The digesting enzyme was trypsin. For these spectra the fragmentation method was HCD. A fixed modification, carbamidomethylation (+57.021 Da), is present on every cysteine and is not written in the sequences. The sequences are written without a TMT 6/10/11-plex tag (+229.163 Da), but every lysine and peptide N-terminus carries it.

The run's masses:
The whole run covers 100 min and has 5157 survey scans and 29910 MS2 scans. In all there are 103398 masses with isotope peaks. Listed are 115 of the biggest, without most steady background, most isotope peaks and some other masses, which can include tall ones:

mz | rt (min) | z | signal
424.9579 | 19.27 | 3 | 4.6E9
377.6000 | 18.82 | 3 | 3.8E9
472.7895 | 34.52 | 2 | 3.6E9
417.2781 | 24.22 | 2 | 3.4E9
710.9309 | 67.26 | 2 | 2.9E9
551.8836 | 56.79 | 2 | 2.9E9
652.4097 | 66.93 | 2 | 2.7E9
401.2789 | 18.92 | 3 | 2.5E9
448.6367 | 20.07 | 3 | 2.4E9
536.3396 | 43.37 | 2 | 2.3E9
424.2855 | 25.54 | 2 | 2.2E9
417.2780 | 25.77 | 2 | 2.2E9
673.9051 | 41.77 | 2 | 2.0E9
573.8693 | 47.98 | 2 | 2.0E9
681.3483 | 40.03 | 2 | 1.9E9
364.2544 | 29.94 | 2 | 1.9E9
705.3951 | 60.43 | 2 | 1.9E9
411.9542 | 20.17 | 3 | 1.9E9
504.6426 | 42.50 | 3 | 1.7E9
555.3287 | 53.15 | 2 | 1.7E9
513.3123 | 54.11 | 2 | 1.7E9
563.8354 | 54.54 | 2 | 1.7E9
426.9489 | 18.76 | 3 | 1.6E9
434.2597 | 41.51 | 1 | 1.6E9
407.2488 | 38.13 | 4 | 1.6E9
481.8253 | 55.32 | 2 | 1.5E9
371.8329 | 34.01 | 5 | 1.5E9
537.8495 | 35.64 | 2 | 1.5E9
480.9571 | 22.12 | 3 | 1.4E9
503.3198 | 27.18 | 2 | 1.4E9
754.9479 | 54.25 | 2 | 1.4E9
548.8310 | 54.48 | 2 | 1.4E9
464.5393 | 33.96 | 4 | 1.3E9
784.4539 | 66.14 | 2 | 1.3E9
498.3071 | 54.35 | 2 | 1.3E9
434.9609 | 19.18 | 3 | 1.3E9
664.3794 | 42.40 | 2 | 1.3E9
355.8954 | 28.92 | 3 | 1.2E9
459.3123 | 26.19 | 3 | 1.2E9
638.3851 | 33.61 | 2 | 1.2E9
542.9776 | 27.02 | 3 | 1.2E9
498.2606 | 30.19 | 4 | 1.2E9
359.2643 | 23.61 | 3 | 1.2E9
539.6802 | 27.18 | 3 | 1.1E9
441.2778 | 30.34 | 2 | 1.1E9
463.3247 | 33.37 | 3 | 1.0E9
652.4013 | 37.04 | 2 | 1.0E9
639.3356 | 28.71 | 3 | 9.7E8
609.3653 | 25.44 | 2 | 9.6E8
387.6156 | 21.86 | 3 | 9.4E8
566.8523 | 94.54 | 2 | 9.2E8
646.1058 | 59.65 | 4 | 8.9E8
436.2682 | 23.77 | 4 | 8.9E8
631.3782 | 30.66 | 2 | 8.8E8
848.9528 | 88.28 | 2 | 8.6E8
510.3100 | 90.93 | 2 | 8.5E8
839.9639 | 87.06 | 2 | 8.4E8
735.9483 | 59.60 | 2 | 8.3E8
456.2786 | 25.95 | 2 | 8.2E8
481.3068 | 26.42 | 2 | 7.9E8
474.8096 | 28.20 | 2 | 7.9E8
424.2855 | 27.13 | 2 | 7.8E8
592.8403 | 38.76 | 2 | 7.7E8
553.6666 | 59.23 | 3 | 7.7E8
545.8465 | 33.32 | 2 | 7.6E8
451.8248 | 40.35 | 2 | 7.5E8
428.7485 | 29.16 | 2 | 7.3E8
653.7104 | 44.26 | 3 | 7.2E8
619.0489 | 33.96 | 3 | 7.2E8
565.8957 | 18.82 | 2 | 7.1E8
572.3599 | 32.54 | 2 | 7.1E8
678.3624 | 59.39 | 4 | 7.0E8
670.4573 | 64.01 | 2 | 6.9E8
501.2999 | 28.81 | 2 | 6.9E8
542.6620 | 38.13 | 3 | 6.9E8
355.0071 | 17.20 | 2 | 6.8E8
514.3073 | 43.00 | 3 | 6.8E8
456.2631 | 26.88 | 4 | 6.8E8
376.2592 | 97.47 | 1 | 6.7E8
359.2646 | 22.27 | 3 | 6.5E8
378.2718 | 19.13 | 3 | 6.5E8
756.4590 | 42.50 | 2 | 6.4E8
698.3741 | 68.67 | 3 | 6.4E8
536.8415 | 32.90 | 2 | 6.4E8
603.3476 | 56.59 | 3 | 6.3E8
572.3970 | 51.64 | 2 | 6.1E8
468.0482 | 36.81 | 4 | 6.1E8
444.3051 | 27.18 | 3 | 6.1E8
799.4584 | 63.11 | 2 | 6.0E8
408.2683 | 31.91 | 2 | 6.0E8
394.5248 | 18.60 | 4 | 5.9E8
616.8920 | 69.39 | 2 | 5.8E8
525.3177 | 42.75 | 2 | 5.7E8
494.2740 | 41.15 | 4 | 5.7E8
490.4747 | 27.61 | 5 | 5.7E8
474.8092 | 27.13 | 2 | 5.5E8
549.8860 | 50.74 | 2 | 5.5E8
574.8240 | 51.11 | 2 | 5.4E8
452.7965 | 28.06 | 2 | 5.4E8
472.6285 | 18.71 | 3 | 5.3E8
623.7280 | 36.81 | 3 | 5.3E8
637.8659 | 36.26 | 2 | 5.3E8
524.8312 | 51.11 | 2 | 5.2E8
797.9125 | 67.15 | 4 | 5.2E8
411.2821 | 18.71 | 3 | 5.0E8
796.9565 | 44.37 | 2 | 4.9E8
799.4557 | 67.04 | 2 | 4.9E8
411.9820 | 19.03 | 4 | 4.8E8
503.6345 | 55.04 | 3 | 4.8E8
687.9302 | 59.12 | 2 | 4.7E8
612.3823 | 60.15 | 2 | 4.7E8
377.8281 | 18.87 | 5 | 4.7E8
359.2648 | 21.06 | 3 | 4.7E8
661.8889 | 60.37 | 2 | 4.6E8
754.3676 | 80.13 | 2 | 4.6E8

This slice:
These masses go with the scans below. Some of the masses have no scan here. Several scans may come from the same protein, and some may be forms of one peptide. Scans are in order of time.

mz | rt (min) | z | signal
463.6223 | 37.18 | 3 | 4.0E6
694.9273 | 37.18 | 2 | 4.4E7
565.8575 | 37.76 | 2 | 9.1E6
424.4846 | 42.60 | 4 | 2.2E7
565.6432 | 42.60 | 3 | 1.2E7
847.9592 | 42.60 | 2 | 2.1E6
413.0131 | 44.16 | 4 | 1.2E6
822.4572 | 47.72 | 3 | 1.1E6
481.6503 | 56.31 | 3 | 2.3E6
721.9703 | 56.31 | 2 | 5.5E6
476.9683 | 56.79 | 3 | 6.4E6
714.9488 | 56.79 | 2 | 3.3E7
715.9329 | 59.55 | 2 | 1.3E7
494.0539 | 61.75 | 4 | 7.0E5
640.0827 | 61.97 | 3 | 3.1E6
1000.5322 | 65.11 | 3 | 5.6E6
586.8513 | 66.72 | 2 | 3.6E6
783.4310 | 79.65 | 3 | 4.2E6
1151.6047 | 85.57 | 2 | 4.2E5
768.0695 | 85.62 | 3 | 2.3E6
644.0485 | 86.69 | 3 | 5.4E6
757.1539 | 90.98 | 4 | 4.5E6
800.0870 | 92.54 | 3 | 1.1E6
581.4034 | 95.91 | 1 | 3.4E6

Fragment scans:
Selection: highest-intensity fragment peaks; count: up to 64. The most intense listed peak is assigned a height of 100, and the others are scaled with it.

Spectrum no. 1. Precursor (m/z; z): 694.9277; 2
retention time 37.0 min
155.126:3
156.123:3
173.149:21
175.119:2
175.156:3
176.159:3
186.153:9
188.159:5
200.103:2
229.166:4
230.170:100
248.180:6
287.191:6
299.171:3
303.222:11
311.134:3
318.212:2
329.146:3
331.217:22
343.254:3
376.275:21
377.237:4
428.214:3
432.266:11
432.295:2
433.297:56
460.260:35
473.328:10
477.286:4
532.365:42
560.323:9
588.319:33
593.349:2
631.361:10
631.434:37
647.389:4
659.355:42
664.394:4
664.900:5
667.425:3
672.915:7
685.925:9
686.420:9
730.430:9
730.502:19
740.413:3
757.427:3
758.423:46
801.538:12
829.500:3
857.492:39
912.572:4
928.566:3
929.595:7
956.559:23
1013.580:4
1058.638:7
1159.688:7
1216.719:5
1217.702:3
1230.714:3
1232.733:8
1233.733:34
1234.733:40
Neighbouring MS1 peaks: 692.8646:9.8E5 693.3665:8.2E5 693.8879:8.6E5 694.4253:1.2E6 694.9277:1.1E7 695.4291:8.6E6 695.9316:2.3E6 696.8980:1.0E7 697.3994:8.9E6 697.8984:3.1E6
Match: TEQAVVVGK
Est. probability: 99%
Close rivals: -
Annotated peaks:
230.17 tag ion
433.30 y2
758.42 b5
659.36 b4
532.37 y3
857.49 b6
631.43 y4
460.26 b2
588.32 b3
956.56 b7
331.22 b1
376.28 y1
730.50 y5
801.54 y6
303.22 a1
432.27 a2
631.36 a4
560.32 a3
686.42 prec-NH3 2+
685.93 prec-H2O 2+
730.43 a5
1058.64 y8
929.60 y7
1013.58 b8
912.57 y7-NH3
311.13 int(EQA-H2O)
299.17 int(QAV)
829.50 a6
329.15 int(EQA)
740.41 b5-H2O
428.21 int(EQAV)
928.57 a7
200.10 int(QA)

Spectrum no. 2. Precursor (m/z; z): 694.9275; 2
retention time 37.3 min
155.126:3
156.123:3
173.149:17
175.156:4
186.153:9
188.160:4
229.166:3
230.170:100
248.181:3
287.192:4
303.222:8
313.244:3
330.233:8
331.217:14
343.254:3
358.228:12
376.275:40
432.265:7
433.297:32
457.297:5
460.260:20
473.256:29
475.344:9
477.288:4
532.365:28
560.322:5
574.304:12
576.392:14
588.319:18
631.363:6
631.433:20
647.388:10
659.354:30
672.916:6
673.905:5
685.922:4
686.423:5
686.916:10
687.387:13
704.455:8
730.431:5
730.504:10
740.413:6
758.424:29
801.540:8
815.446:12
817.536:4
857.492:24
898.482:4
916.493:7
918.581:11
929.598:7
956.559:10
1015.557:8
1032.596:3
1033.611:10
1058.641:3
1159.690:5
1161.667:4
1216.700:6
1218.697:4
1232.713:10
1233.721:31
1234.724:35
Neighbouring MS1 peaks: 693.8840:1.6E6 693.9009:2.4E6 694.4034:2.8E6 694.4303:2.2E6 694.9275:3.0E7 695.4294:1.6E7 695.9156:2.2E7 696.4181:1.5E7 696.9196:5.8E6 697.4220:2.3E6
The same precursor as scan 1 and at about the same time. Recurring here: scan 1's y1, y2, y3, y4, y5, y6, y7 and y8.
Match: TEQAVVVGK
Est. probability: 99%
Close rivals: -
Annotated peaks:
230.17 tag ion
376.28 y1
433.30 y2
659.35 b4
758.42 b5
532.37 y3
857.49 b6
460.26 b2
631.43 y4
588.32 b3
331.22 b1
956.56 b7
730.50 y5
303.22 a1
801.54 y6
432.27 a2
929.60 y7
740.41 b5-H2O
631.36 a4
730.43 a5
686.42 prec-H2O 2+ isotope
560.32 a3
685.92 prec-H2O 2+
1058.64 y8

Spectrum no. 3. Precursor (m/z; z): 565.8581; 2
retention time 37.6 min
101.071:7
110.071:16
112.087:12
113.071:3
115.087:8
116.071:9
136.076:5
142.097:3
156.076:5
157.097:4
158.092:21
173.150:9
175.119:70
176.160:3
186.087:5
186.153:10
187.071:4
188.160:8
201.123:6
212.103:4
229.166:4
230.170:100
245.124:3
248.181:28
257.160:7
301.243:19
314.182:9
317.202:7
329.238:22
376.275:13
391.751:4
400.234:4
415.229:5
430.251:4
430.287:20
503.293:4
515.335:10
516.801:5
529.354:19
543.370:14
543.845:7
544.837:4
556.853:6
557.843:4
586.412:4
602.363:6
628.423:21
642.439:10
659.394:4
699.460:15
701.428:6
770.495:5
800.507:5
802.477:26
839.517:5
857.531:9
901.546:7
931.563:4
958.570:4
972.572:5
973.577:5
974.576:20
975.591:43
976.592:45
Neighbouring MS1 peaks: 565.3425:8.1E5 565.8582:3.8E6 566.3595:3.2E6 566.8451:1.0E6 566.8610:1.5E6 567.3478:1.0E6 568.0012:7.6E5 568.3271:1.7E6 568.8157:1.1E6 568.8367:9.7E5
Match: VTVVATGVR
Est. probability: 99%
Close rivals: -
Annotated peaks:
230.17 tag ion
175.12 y1
802.48 y8
329.24 b1
158.09 y1-NH3
628.42 b4
430.29 b2
301.24 a1
529.35 b3
699.46 b5
112.09 imm. R-NH3
314.18 y3-NH3
857.53 b7
257.16 y2-NH3
701.43 y7
602.36 y6
556.85 prec-H2O 2+
415.23 y4-NH3
800.51 b6
839.52 b7-H2O
503.29 y5

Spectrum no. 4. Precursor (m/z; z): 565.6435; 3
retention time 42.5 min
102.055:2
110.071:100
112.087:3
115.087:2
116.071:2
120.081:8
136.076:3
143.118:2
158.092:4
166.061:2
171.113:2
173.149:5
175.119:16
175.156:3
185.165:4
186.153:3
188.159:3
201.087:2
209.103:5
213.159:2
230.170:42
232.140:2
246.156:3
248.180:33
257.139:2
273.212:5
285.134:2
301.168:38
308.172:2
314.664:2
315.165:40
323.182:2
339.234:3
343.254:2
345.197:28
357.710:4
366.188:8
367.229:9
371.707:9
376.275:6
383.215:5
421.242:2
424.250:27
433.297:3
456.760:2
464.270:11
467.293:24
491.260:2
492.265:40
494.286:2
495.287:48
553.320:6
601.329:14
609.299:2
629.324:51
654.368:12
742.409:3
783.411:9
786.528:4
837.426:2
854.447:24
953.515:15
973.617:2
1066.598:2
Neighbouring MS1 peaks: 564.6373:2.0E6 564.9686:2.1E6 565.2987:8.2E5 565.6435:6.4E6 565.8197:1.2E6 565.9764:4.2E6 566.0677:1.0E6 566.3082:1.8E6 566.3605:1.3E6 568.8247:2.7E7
Match: DFHIVAETGIHAR
Est. probability: 99%
Close rivals: -
Annotated peaks:
110.07 imm. H
629.32 b3
230.17 tag ion
492.27 b2
315.17 b3 2+
345.20 b1
854.45 y8
175.12 y1
953.52 y9
601.33 a3
654.37 y6
464.27 a2
783.41 y7
371.71 b4 2+
120.08 imm. F
366.19 y3-NH3
553.32 y5
209.10 int(HA)
383.22 y3
185.17 int(IV-CO)
158.09 y1-NH3
246.16 y2
742.41 b4
112.09 imm. R-NH3
171.11 int(VA)
837.43 y8-NH3
143.12 int(VA-CO)
285.13 int(FH)
421.24 b5 2+
1066.60 y10
102.06 imm. E
308.17 int(GIH)
213.16 int(IV)
201.09 int(AE)
257.14 int(FH-CO)
456.76 b6 2+

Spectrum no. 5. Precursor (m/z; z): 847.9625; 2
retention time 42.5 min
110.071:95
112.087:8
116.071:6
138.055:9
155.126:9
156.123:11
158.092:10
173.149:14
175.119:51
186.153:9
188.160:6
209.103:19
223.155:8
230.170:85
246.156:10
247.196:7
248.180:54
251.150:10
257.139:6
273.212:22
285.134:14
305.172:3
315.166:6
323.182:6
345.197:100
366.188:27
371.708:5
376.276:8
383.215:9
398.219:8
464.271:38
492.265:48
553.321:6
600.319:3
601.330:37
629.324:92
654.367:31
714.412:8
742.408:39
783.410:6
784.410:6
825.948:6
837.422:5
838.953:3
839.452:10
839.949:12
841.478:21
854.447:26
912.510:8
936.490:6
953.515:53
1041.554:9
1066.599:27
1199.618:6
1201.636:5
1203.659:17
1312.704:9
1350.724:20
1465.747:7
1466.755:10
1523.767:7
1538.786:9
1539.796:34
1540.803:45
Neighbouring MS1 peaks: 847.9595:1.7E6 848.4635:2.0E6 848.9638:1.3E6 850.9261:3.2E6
The same neutral mass as scan 4, at another charge and at about the same time. Shared peaks include that scan's y2, y3, y5, y6, y7, y8, y9 and y10.
Match: DFHIVAETGIHAR
Est. probability: 99%
Close rivals: -
Annotated peaks:
345.20 b1
110.07 imm. H
629.32 b3
230.17 tag ion
953.52 y9
175.12 y1
492.27 b2
742.41 b4
464.27 a2
601.33 a3
654.37 y6
1066.60 y10
366.19 y3-NH3
854.45 y8
841.48 b5
1350.72 y12
209.10 int(HA)
1203.66 y11
285.13 int(FH)
839.95 prec-NH3 2+ isotope
839.45 prec-NH3 2+
251.15 int(HI)
246.16 y2
158.09 y1-NH3
1312.70 b10
1041.55 b7
383.22 y3
714.41 a4
223.16 int(HI-CO)
398.22 int(FHI)
112.09 imm. R-NH3
912.51 b6
936.49 y9-NH3
1199.62 b9
257.14 int(FH-CO)
553.32 y5
783.41 y7
837.42 y8-NH3
838.95 prec-H2O 2+
600.32 b9 2+

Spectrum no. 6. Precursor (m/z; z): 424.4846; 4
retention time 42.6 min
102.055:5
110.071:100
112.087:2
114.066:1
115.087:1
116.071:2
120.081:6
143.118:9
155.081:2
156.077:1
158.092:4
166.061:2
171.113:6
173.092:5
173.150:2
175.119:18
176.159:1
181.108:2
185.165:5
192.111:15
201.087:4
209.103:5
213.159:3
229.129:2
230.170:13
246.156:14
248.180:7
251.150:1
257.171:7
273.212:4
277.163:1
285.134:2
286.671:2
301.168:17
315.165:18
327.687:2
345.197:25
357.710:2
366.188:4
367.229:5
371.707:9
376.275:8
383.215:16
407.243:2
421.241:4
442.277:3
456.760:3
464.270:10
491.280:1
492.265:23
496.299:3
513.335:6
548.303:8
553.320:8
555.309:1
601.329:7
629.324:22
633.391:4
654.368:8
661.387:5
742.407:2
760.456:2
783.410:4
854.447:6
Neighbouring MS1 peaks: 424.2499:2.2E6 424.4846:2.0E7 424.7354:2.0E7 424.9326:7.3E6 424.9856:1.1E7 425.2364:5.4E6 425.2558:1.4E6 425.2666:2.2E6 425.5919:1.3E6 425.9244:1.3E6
Same neutral mass as scan 4, at another charge and at about the same time. Recurring here: scan 4's b6 2+, y1, y2, y3, y5, y6, y7 and y8.
Match: DFHIVAETGIHAR
Est. probability: 99%
Close rivals: -
Annotated peaks:
110.07 imm. H
345.20 b1
492.27 b2
629.32 b3
175.12 y1
315.17 b3 2+
383.22 y3
192.11 y3 2+
246.16 y2
230.17 tag ion
464.27 a2
371.71 b4 2+
143.12 int(VA-CO)
654.37 y6
553.32 y5
601.33 a3
171.11 int(VA)
854.45 y8
120.08 imm. F
102.06 imm. E
185.17 int(IV-CO)
173.09 int(AE-CO)
209.10 int(HA)
783.41 y7
158.09 y1-NH3
201.09 int(AE)
366.19 y3-NH3
421.24 b5 2+
456.76 b6 2+
496.30 y4
213.16 int(IV)
327.69 y6 2+
742.41 b4
112.09 imm. R-NH3
181.11 int(HA-CO)
229.13 y2-NH3
285.13 int(FH)
251.15 int(HI)
277.16 y5 2+

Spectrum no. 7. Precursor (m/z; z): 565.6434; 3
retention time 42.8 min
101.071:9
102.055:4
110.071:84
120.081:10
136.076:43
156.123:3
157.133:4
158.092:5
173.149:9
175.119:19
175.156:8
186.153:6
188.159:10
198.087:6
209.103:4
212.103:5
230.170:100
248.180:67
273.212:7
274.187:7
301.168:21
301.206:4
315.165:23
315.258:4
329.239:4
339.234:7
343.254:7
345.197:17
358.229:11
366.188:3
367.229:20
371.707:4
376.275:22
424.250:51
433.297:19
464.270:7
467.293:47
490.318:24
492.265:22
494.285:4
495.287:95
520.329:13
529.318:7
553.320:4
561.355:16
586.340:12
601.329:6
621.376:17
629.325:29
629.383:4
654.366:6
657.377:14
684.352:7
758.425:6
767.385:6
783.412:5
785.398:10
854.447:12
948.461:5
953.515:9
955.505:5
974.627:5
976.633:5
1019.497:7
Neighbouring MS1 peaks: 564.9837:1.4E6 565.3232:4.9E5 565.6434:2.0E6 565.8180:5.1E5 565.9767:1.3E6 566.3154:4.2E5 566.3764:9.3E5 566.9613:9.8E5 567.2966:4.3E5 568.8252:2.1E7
The same precursor as scan 4 and at about the same time. Shared peaks include that scan's b3 2+, b4 2+, y1, y5, y6, y7, y8 and y9.
Match: DFHIVAETGIHAR
Est. probability: 99%
Close rivals: -
Annotated peaks:
230.17 tag ion
110.07 imm. H
629.33 b3
315.17 b3 2+
492.27 b2
175.12 y1
345.20 b1
854.45 y8
120.08 imm. F
953.52 y9
464.27 a2
654.37 y6
601.33 a3
783.41 y7
158.09 y1-NH3
553.32 y5
102.06 imm. E
371.71 b4 2+
366.19 y3-NH3

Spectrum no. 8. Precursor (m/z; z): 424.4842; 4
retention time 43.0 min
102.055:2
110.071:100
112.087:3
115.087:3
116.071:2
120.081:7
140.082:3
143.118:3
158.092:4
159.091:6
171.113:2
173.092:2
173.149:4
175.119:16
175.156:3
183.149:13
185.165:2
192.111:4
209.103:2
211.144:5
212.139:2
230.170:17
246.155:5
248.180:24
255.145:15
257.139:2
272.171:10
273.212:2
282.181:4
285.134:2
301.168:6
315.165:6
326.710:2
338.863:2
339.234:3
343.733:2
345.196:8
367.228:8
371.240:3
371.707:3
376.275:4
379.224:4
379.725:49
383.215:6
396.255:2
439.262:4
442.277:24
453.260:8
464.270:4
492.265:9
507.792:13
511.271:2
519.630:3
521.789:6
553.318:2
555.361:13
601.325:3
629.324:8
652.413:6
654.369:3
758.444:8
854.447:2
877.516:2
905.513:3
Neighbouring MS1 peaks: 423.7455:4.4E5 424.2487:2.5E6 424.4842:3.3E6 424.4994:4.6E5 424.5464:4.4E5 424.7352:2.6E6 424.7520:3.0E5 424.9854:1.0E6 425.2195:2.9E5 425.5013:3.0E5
Same neutral mass as scan 7, at another charge and at about the same time. The peaks in common include scan 7's b2, b3, b3 2+, b4 2+, y1, y5, y6 and y8.
Match: DFHIVAETGIHAR
Est. probability: 99%
Close rivals: -
Annotated peaks:
110.07 imm. H
230.17 tag ion
175.12 y1
492.27 b2
345.20 b1
629.32 b3
120.08 imm. F
315.17 b3 2+
383.22 y3
246.16 y2
158.09 y1-NH3
464.27 a2
192.11 y3 2+
601.33 a3
371.71 b4 2+
112.09 imm. R-NH3
654.37 y6
553.32 y5
854.45 y8
102.06 imm. E

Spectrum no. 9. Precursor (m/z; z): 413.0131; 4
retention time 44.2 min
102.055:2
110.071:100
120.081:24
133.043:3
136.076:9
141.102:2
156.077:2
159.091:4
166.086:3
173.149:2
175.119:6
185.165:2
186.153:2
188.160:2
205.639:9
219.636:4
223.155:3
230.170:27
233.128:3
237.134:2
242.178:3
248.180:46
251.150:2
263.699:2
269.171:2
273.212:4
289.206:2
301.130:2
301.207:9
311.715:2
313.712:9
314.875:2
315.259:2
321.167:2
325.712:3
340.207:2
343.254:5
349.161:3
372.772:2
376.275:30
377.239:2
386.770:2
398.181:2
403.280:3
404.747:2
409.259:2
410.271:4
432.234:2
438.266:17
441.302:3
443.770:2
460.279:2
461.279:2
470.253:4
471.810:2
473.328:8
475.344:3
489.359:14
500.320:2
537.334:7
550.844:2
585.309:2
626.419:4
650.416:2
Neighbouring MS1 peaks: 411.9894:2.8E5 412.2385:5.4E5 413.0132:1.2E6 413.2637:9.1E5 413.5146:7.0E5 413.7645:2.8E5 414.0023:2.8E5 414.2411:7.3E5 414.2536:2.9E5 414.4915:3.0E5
Match: AHVILPYHIK
Est. probability: 99%
Close rivals: -
Annotated peaks:
110.07 imm. H
376.28 y1
230.17 tag ion
438.27 b2
489.36 y2
301.21 b1
136.08 imm. Y
313.71 y3 2+
537.33 b3
219.64 b2 2+
410.27 a2
273.21 a1
626.42 y3
325.71 b4 2+
223.16 int(HI-CO)
443.77 y5 2+
269.17 b3 2+
398.18 int(PYH)
301.13 int(YH)
237.13 int(HV)
650.42 b4
251.15 int(HI)

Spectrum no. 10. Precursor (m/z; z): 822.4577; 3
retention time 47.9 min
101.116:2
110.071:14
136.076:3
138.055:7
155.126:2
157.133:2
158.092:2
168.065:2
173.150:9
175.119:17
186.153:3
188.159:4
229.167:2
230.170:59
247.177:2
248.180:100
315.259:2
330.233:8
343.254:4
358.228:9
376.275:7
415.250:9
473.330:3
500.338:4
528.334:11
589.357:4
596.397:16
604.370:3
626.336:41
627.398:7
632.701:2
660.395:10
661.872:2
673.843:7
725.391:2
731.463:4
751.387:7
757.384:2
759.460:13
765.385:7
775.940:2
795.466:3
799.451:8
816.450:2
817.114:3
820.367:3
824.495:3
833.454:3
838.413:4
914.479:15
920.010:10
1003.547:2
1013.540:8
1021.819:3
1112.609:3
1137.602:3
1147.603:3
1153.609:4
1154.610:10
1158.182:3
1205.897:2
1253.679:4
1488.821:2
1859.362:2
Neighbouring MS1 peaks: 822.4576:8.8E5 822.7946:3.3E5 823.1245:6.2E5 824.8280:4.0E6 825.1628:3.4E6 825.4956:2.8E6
Match: QGLVGDDVVVVSPDHGGVTRAR via the M+3 peak
Est. probability: 90%
Close rivals: -
Annotated peaks:
230.17 tag ion
626.34 y12 2+
175.12 y1
914.48 b7
110.07 imm. H
528.33 b3
415.25 b2
358.23 b1
330.23 a1
1013.54 b8
799.45 b6
627.40 b4
500.34 a3
1112.61 b9
158.09 y1-NH3
725.39 y14 2+

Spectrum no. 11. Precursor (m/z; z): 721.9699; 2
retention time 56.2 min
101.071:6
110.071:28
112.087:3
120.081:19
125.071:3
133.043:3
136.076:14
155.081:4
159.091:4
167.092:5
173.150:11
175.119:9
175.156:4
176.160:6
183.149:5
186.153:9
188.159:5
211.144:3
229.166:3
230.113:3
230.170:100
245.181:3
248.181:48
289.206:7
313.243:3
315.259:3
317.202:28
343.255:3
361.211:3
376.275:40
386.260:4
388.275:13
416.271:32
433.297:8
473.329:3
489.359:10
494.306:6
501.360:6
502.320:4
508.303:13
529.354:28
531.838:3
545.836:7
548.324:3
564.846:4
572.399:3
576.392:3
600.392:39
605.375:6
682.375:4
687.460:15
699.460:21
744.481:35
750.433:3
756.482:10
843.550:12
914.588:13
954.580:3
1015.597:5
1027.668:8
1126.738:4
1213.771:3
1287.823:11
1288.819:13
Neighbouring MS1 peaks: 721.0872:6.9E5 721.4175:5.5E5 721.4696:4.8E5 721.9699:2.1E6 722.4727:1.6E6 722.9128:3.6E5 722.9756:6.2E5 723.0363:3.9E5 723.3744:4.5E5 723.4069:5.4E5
Match: SVIAVGPTLK
Est. probability: 99%
Close rivals: -
Annotated peaks:
230.17 tag ion
376.28 y1
600.39 b4
744.48 y5
416.27 b2
529.35 b3
317.20 b1
699.46 b5
687.46 y4
388.28 a2
914.59 y7
843.55 y6
756.48 b6
489.36 y2
1027.67 y8
289.21 a1
501.36 a3
155.08 int(GP)
1126.74 y9
572.40 y3-H2O
954.58 b8

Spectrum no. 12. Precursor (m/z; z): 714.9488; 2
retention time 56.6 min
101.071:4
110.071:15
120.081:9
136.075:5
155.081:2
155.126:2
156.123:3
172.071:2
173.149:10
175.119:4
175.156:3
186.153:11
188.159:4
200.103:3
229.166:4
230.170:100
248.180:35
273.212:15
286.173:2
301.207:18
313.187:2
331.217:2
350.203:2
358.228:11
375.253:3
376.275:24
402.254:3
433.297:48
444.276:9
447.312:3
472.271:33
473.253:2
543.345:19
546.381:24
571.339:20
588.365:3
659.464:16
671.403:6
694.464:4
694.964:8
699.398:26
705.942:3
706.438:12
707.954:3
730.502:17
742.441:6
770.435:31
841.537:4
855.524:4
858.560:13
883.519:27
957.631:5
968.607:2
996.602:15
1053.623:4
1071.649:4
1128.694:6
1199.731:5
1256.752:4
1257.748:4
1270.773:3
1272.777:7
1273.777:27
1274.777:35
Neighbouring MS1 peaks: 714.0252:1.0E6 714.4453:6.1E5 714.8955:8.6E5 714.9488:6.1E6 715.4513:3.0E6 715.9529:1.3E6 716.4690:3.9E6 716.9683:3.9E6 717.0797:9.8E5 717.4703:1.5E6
Match: AGNVQALIGK
Est. probability: 99%
Close rivals: -
Annotated peaks:
230.17 tag ion
433.30 y2
472.27 b3
770.44 b6
883.52 b7
699.40 b5
376.28 y1
546.38 y3
571.34 b4
543.35 a4
301.21 b1
730.50 y5
659.46 y4
996.60 b8
273.21 a1
858.56 y6
706.44 prec-NH3 2+
358.23 b2
444.28 a3
1128.69 y9
671.40 a5
742.44 a6
957.63 y7
855.52 a7
101.07 imm. Q
1053.62 b9
841.54 y6-NH3
200.10 int(QA)
705.94 prec-H2O 2+
968.61 a8
313.19 int(QAL)
172.07 int(GN)

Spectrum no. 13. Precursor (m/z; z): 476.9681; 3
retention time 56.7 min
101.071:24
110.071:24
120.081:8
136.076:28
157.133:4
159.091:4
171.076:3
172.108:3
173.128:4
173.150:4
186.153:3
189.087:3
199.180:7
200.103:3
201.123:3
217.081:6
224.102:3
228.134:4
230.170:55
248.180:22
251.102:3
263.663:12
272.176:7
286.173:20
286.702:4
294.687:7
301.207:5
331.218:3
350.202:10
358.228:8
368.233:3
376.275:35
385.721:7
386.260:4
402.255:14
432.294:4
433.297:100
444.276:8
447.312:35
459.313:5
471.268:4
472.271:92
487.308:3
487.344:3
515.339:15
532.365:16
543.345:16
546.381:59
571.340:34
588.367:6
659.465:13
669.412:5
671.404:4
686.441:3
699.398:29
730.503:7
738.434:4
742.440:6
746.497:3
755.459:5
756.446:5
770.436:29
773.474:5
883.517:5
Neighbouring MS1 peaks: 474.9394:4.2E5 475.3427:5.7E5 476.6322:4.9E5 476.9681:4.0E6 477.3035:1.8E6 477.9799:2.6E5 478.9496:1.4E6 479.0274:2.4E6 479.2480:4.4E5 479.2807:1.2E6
Same neutral mass as scan 12, at another charge and at about the same time. The peaks in common include scan 12's b5, b6, b7, y1, y2, y3, y4 and y5.
Match: AGNVQALIGK
Est. probability: 99%
Close rivals: -
Annotated peaks:
433.30 y2
472.27 b3
546.38 y3
230.17 tag ion
376.28 y1
571.34 b4
699.40 b5
770.44 b6
101.07 imm. Q
543.35 a4
659.47 y4
444.28 a3
358.23 b2
730.50 y5
742.44 a6
301.21 b1
883.52 b7
671.40 a5
228.13 int(VQ)
172.11 int(QA-CO)
200.10 int(QA)

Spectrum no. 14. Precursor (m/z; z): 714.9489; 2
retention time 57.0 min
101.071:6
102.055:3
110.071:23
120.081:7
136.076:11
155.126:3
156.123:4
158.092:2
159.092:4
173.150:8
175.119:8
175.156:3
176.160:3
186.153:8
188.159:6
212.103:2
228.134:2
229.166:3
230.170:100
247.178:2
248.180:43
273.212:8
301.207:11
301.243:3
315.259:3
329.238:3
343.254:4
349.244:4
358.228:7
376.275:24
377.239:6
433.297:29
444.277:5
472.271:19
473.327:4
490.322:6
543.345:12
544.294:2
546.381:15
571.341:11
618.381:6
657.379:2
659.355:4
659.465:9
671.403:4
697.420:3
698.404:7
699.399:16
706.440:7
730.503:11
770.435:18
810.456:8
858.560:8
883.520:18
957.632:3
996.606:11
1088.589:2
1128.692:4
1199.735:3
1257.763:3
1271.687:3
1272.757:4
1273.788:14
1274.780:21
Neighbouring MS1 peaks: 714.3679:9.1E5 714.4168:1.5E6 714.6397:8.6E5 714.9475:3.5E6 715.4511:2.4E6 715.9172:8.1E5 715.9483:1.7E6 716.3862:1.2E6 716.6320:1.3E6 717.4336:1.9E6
The same precursor as scan 12 and at about the same time. The peaks in common include that scan's y1, y2, y3, y4, y5, y6, y7 and y9.
Match: AGNVQALIGK
Est. probability: 99%
Close rivals: -
Annotated peaks:
230.17 tag ion
433.30 y2
376.28 y1
472.27 b3
770.44 b6
883.52 b7
699.40 b5
546.38 y3
543.35 a4
301.21 b1
730.50 y5
996.61 b8
571.34 b4
659.47 y4
858.56 y6
273.21 a1
706.44 prec-NH3 2+
358.23 b2
101.07 imm. Q
444.28 a3
1128.69 y9
671.40 a5
957.63 y7

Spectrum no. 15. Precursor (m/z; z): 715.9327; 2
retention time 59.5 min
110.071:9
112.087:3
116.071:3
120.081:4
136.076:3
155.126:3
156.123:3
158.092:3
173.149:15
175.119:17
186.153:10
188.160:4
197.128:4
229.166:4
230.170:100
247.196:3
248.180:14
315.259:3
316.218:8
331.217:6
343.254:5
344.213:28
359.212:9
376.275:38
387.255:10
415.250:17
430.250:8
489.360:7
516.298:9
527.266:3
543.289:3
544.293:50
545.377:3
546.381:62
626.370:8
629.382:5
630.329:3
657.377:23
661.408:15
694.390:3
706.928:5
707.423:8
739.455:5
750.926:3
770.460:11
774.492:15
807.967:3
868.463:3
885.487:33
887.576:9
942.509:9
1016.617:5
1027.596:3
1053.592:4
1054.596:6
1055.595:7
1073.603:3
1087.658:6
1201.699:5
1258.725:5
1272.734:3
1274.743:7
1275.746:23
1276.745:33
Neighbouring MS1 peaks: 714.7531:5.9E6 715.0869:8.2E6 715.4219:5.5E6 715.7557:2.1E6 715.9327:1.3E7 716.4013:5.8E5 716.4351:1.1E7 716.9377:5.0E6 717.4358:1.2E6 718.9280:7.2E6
Match: NAEILDGLK
Est. probability: 99%
Close rivals: -
Annotated peaks:
230.17 tag ion
546.38 y3
544.29 b3
376.28 y1
885.49 b6
344.21 b1
657.38 b4
415.25 b2
774.49 y5
661.41 y4
770.46 b5
387.26 a2
887.58 y6
942.51 b7
516.30 a3
707.42 prec-NH3 2+
316.22 a1
489.36 y2
1055.60 b8
1087.66 y8
629.38 a4
1016.62 y7
706.93 prec-H2O 2+
1027.60 a8
868.46 b6-NH3
527.27 b3-NH3

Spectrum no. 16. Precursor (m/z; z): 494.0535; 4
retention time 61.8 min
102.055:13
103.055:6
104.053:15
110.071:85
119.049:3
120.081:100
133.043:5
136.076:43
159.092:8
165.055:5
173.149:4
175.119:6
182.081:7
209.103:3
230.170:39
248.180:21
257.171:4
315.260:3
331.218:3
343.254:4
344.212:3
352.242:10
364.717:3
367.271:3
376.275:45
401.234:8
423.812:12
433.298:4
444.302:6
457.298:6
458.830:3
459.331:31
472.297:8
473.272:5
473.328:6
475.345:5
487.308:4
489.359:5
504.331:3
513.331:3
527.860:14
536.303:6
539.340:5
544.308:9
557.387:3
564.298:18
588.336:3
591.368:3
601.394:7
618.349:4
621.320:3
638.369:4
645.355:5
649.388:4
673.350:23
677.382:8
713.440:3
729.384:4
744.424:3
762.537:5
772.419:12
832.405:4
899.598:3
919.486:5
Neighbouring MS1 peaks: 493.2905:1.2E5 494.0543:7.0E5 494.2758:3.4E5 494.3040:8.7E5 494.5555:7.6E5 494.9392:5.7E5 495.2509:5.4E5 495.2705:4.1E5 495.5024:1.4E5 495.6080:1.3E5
Match: WGAEVFHALKK
Est. probability: 99%
Close rivals: -
Annotated peaks:
120.08 imm. F
110.07 imm. H
376.28 y1
230.17 tag ion
459.33 y4 2+
673.35 b4
564.30 b8 2+
527.86 y5 2+
102.06 imm. E
772.42 b5
423.81 y3 2+
352.24 y5 3+
544.31 b3
159.09 imm. W
601.39 y6 2+
645.36 a4
919.49 b6
473.27 b2
209.10 int(HA)
744.42 a5
367.27 y2 2+

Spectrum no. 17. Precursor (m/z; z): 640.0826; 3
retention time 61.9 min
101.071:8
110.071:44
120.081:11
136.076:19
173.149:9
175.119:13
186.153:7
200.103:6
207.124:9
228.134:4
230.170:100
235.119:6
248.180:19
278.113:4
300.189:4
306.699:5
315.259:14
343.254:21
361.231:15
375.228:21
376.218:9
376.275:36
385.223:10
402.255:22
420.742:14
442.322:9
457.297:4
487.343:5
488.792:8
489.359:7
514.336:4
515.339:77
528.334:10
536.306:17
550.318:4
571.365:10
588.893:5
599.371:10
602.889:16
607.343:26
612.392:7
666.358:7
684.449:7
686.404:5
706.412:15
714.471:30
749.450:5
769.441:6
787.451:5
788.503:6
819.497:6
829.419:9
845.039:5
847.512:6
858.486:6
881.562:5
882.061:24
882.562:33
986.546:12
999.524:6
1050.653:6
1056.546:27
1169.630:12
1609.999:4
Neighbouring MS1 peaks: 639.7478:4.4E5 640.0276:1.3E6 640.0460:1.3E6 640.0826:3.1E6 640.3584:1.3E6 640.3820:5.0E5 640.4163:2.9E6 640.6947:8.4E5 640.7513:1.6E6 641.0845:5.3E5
Match: LVELYKPQLK
Est. probability: 99%
Close rivals: -
Annotated peaks:
230.17 tag ion
376.28 y1
714.47 y4
343.25 b1
136.08 imm. Y
602.89 b6 2+
315.26 a1
571.37 b3
442.32 b2
101.07 imm. Q
684.45 b4
489.36 y2
788.50 y9 2+
847.51 b5
Probably mixed in: QVAASTAQLLVACK, 3+, precursor 640.05. Ions: b2 457.30, b3 528.33, y2 536.31, b4 599.37, y3 607.34, b5 686.40, y4 706.41, b6 787.45, y5 819.50, b7 858.49, b8 986.55

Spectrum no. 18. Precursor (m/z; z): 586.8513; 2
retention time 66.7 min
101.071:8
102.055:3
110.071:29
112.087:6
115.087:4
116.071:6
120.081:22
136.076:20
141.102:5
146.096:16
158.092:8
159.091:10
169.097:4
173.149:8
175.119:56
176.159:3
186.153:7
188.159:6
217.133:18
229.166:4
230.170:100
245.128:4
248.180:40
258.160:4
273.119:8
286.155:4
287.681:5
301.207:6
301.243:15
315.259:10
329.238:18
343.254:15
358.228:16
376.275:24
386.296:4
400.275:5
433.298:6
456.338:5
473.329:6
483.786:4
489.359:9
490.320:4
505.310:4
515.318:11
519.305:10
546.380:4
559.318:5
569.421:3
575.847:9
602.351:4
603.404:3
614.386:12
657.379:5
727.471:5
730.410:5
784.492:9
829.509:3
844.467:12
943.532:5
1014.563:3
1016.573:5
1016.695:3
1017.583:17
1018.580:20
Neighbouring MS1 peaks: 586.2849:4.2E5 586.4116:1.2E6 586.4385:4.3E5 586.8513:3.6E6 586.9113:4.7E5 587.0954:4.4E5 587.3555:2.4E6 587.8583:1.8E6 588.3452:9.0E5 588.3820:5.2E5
Match: VWVLGVDR
Est. probability: 90%
Close rivals: -
Annotated peaks:
230.17 tag ion
175.12 y1
329.24 b1
301.24 a1
844.47 y7
614.39 b3
515.32 b2
159.09 imm. W
784.49 b5
273.12 y2-NH3
158.09 y1-NH3
112.09 imm. R-NH3
727.47 b4
559.32 y5

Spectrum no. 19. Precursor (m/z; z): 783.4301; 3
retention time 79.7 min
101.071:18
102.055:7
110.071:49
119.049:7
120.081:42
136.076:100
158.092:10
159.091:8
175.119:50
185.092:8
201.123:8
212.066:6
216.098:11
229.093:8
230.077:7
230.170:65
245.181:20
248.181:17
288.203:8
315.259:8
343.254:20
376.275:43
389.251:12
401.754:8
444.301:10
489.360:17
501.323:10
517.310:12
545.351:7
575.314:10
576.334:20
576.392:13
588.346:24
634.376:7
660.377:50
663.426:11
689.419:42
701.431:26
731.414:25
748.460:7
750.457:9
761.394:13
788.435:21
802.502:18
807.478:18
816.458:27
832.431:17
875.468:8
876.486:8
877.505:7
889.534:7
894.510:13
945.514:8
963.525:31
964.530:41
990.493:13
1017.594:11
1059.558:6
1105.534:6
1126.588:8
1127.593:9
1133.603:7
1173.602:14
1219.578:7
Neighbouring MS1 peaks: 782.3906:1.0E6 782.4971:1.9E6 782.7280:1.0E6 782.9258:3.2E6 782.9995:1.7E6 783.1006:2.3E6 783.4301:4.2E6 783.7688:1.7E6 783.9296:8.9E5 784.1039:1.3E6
Match: AFAGILSQYATTSGSSSLK via the M+1 peak
Est. probability: 85%
Close rivals: AFAGILSQ(deam)YATTSGSSSLK (prob. 5%)
The extra dalton could be deamidation or an isotope peak.
Annotated peaks for the first candidate:
136.08 imm. Y
230.17 tag ion
376.28 y1
120.08 imm. F
689.42 b5
245.18 y2 2+
576.33 b4
802.50 b6
101.07 imm. Q
807.48 y6
489.36 y2
576.39 y3
894.51 y7
663.43 y4
1017.59 b8
575.31 y10-H2O 2+
750.46 y5
889.53 b7

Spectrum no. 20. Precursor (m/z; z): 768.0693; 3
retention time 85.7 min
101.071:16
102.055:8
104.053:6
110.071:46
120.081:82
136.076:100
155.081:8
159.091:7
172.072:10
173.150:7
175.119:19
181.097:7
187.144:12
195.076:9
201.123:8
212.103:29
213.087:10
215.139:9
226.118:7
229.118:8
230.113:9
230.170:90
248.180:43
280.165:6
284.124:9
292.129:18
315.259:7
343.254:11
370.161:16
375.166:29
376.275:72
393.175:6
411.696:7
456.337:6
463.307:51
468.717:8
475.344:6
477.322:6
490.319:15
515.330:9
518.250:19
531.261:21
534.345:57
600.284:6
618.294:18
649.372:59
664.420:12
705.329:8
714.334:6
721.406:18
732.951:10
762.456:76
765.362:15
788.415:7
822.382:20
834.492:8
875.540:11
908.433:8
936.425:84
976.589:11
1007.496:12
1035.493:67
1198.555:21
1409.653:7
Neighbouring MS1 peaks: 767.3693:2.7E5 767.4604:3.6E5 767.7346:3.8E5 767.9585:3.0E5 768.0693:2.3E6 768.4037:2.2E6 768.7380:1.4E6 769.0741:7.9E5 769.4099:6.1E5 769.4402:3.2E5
Match: EGDSFGNVYQTIIDASK
Est. probability: 99%
Close rivals: -
Annotated peaks:
136.08 imm. Y
230.17 tag ion
936.43 b7
120.08 imm. F
762.46 y5
376.28 y1
1035.49 b8
649.37 y4
534.35 y3
463.31 y2
212.10 int(QT-H2O)
375.17 int(YQT-H2O)
531.26 b3
1198.56 b9
822.38 b6
618.29 b4
292.13 int(YQ)
101.07 imm. Q
765.36 b5
1007.50 a8
187.14 int(TI-CO)
976.59 y7
875.54 y6
172.07 int(GN)
215.14 int(TI)
230.11 int(QT)
102.06 imm. E
201.12 int(ID-CO)
908.43 a7
229.12 int(ID)
1409.65 b11-H2O
393.18 int(YQT)
600.28 b4-H2O

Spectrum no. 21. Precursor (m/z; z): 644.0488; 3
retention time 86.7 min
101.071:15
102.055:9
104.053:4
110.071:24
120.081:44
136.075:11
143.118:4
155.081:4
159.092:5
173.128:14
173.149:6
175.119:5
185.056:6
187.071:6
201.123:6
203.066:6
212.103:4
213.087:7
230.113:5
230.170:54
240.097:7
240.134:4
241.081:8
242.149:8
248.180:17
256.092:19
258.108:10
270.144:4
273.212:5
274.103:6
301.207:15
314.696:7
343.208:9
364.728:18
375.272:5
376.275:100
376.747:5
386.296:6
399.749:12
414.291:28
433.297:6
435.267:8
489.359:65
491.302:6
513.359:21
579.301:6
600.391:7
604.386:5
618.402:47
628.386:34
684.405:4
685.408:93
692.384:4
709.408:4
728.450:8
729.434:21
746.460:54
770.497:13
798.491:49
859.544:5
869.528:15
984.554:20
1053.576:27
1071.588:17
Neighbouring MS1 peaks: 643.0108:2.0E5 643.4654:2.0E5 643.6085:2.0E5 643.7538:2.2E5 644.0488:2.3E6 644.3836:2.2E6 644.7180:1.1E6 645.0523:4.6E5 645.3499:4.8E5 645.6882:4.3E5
Match: AIVDGLADSIQELK
Est. probability: 99%
Close rivals: -
Annotated peaks:
376.28 y1
685.41 b5
489.36 y2
746.46 y4
230.17 tag ion
798.49 b6
618.40 y3
628.39 b4
414.29 b2
1053.58 b9-H2O
729.43 y4-NH3
513.36 b3
984.55 b8
256.09 int(ADS-H2O)
364.73 y4-H2O 2+
1071.59 b9
301.21 b1
869.53 b7
101.07 imm. Q
173.13 int(SI-CO)
770.50 a6
258.11 int(QE)
102.06 imm. E
728.45 y4-H2O
242.15 int(IQ)
240.10 int(QE-H2O)
600.39 y3-H2O
187.07 int(AD)
201.12 int(SI)
203.07 int(DS)
274.10 int(ADS)
386.30 a2
185.06 int(DS-H2O)
230.11 int(QE-CO)
273.21 a1
859.54 y5

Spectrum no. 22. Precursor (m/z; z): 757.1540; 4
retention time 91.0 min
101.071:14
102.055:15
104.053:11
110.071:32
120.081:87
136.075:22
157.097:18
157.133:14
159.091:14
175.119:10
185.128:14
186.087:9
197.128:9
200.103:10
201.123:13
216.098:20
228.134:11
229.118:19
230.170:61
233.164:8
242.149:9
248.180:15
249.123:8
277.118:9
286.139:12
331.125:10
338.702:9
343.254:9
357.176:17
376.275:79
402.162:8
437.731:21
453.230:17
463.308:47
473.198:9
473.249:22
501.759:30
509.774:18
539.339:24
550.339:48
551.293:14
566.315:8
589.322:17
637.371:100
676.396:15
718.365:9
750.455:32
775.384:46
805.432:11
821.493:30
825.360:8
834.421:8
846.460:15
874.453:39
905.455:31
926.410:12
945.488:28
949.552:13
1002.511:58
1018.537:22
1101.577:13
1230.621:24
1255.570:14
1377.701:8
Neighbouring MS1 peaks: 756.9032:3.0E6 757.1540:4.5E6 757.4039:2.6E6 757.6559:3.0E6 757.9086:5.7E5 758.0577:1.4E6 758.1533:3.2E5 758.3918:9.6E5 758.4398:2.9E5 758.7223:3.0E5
Match: MIDEGVAGVEFIAANTDIQALSSSK via the M+1 peak
Est. probability: 90%
Close rivals: MIDEGVAGVEFIAAN(deam)TDIQALSSSK (prob. 5%)
The extra dalton could be deamidation or an isotope peak.
Annotated peaks for the first candidate:
637.37 y4
120.08 imm. F
376.28 y1
230.17 tag ion
1002.51 b8
550.34 y3
463.31 y2
775.38 b5
874.45 b6
750.46 y5
821.49 y6
945.49 b7
1230.62 b10
216.10 int(NT)
229.12 int(ID)
157.10 int(GV)
357.18 int(DIQ)
589.32 b3
102.06 imm. E
846.46 a6
101.07 imm. Q
157.13 int(IA-CO)
185.13 int(IA)
201.12 int(LS)
1101.58 b9
949.55 y7
286.14 int(EGV)
228.13 int(GVA)
104.05 imm. M
331.13 int(NTD)
200.10 int(QA)
242.15 int(IQ)
277.12 int(EF)
186.09 int(AN)
718.37 b4
249.12 int(EF-CO)
402.16 int(ANTD)
1377.70 b11

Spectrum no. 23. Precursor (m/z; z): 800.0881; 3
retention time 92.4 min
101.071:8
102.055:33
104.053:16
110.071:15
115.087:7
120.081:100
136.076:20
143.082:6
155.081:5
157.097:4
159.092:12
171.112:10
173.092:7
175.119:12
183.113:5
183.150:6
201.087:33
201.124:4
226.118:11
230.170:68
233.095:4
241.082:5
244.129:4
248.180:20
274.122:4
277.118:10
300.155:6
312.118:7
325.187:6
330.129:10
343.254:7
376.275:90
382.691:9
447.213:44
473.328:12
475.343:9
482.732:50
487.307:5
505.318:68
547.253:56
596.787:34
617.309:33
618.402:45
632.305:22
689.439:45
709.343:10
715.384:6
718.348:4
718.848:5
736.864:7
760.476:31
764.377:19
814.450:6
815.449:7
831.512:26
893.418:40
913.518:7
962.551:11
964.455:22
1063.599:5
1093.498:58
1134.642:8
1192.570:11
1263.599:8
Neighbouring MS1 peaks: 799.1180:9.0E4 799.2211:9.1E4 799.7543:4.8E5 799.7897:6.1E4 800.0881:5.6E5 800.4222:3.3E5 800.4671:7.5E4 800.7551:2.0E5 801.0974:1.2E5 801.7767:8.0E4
Match: ASNDFEAEVAATMAAALEK via the M+1 peak
Est. probability: 99%
Close rivals: -
Annotated peaks:
120.08 imm. F
376.28 y1
230.17 tag ion
505.32 y2
1093.50 b8
618.40 y3
689.44 y4
893.42 b6
201.09 int(EA)
617.31 b4
102.06 imm. E
760.48 y5
831.51 y6
964.46 b7
764.38 b5
104.05 imm. M
226.12 int(AAT-H2O)
1192.57 b9
962.55 y7
330.13 int(EAE)
277.12 int(FE)
171.11 int(VA)
1263.60 b10
1134.64 y9
173.09 int(AT)
115.09 int(AA-CO)
312.12 int(EAE-H2O)
143.08 int(AA)
300.16 int(AEV)
1063.60 y8
155.08 int(AT-H2O)
487.31 y2-H2O
244.13 int(AAT)
274.12 int(MAA)
233.10 int(TM)

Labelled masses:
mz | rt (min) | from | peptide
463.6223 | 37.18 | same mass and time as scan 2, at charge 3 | TEQAVVVGK
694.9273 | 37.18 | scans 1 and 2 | TEQAVVVGK
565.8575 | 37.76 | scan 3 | VTVVATGVR
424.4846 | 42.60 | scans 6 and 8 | DFHIVAETGIHAR
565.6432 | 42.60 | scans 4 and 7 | DFHIVAETGIHAR
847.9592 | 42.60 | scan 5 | DFHIVAETGIHAR
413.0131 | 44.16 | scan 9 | AHVILPYHIK
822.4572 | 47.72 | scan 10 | QGLVGDDVVVVSPDHGGVTRAR via the M+3 peak
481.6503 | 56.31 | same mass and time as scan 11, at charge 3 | SVIAVGPTLK
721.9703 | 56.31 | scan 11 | SVIAVGPTLK
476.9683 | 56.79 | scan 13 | AGNVQALIGK
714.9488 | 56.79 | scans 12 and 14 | AGNVQALIGK
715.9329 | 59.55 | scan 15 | NAEILDGLK
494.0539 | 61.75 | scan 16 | WGAEVFHALKK
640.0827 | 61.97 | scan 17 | LVELYKPQLK
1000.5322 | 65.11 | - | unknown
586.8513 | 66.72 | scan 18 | VWVLGVDR
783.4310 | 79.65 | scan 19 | AFAGILSQYATTSGSSSLK via the M+1 peak
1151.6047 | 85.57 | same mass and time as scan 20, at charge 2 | EGDSFGNVYQTIIDASK
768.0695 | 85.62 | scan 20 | EGDSFGNVYQTIIDASK
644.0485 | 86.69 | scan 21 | AIVDGLADSIQELK
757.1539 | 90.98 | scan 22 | MIDEGVAGVEFIAANTDIQALSSSK via the M+1 peak
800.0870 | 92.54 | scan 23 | ASNDFEAEVAATMAAALEK via the M+1 peak
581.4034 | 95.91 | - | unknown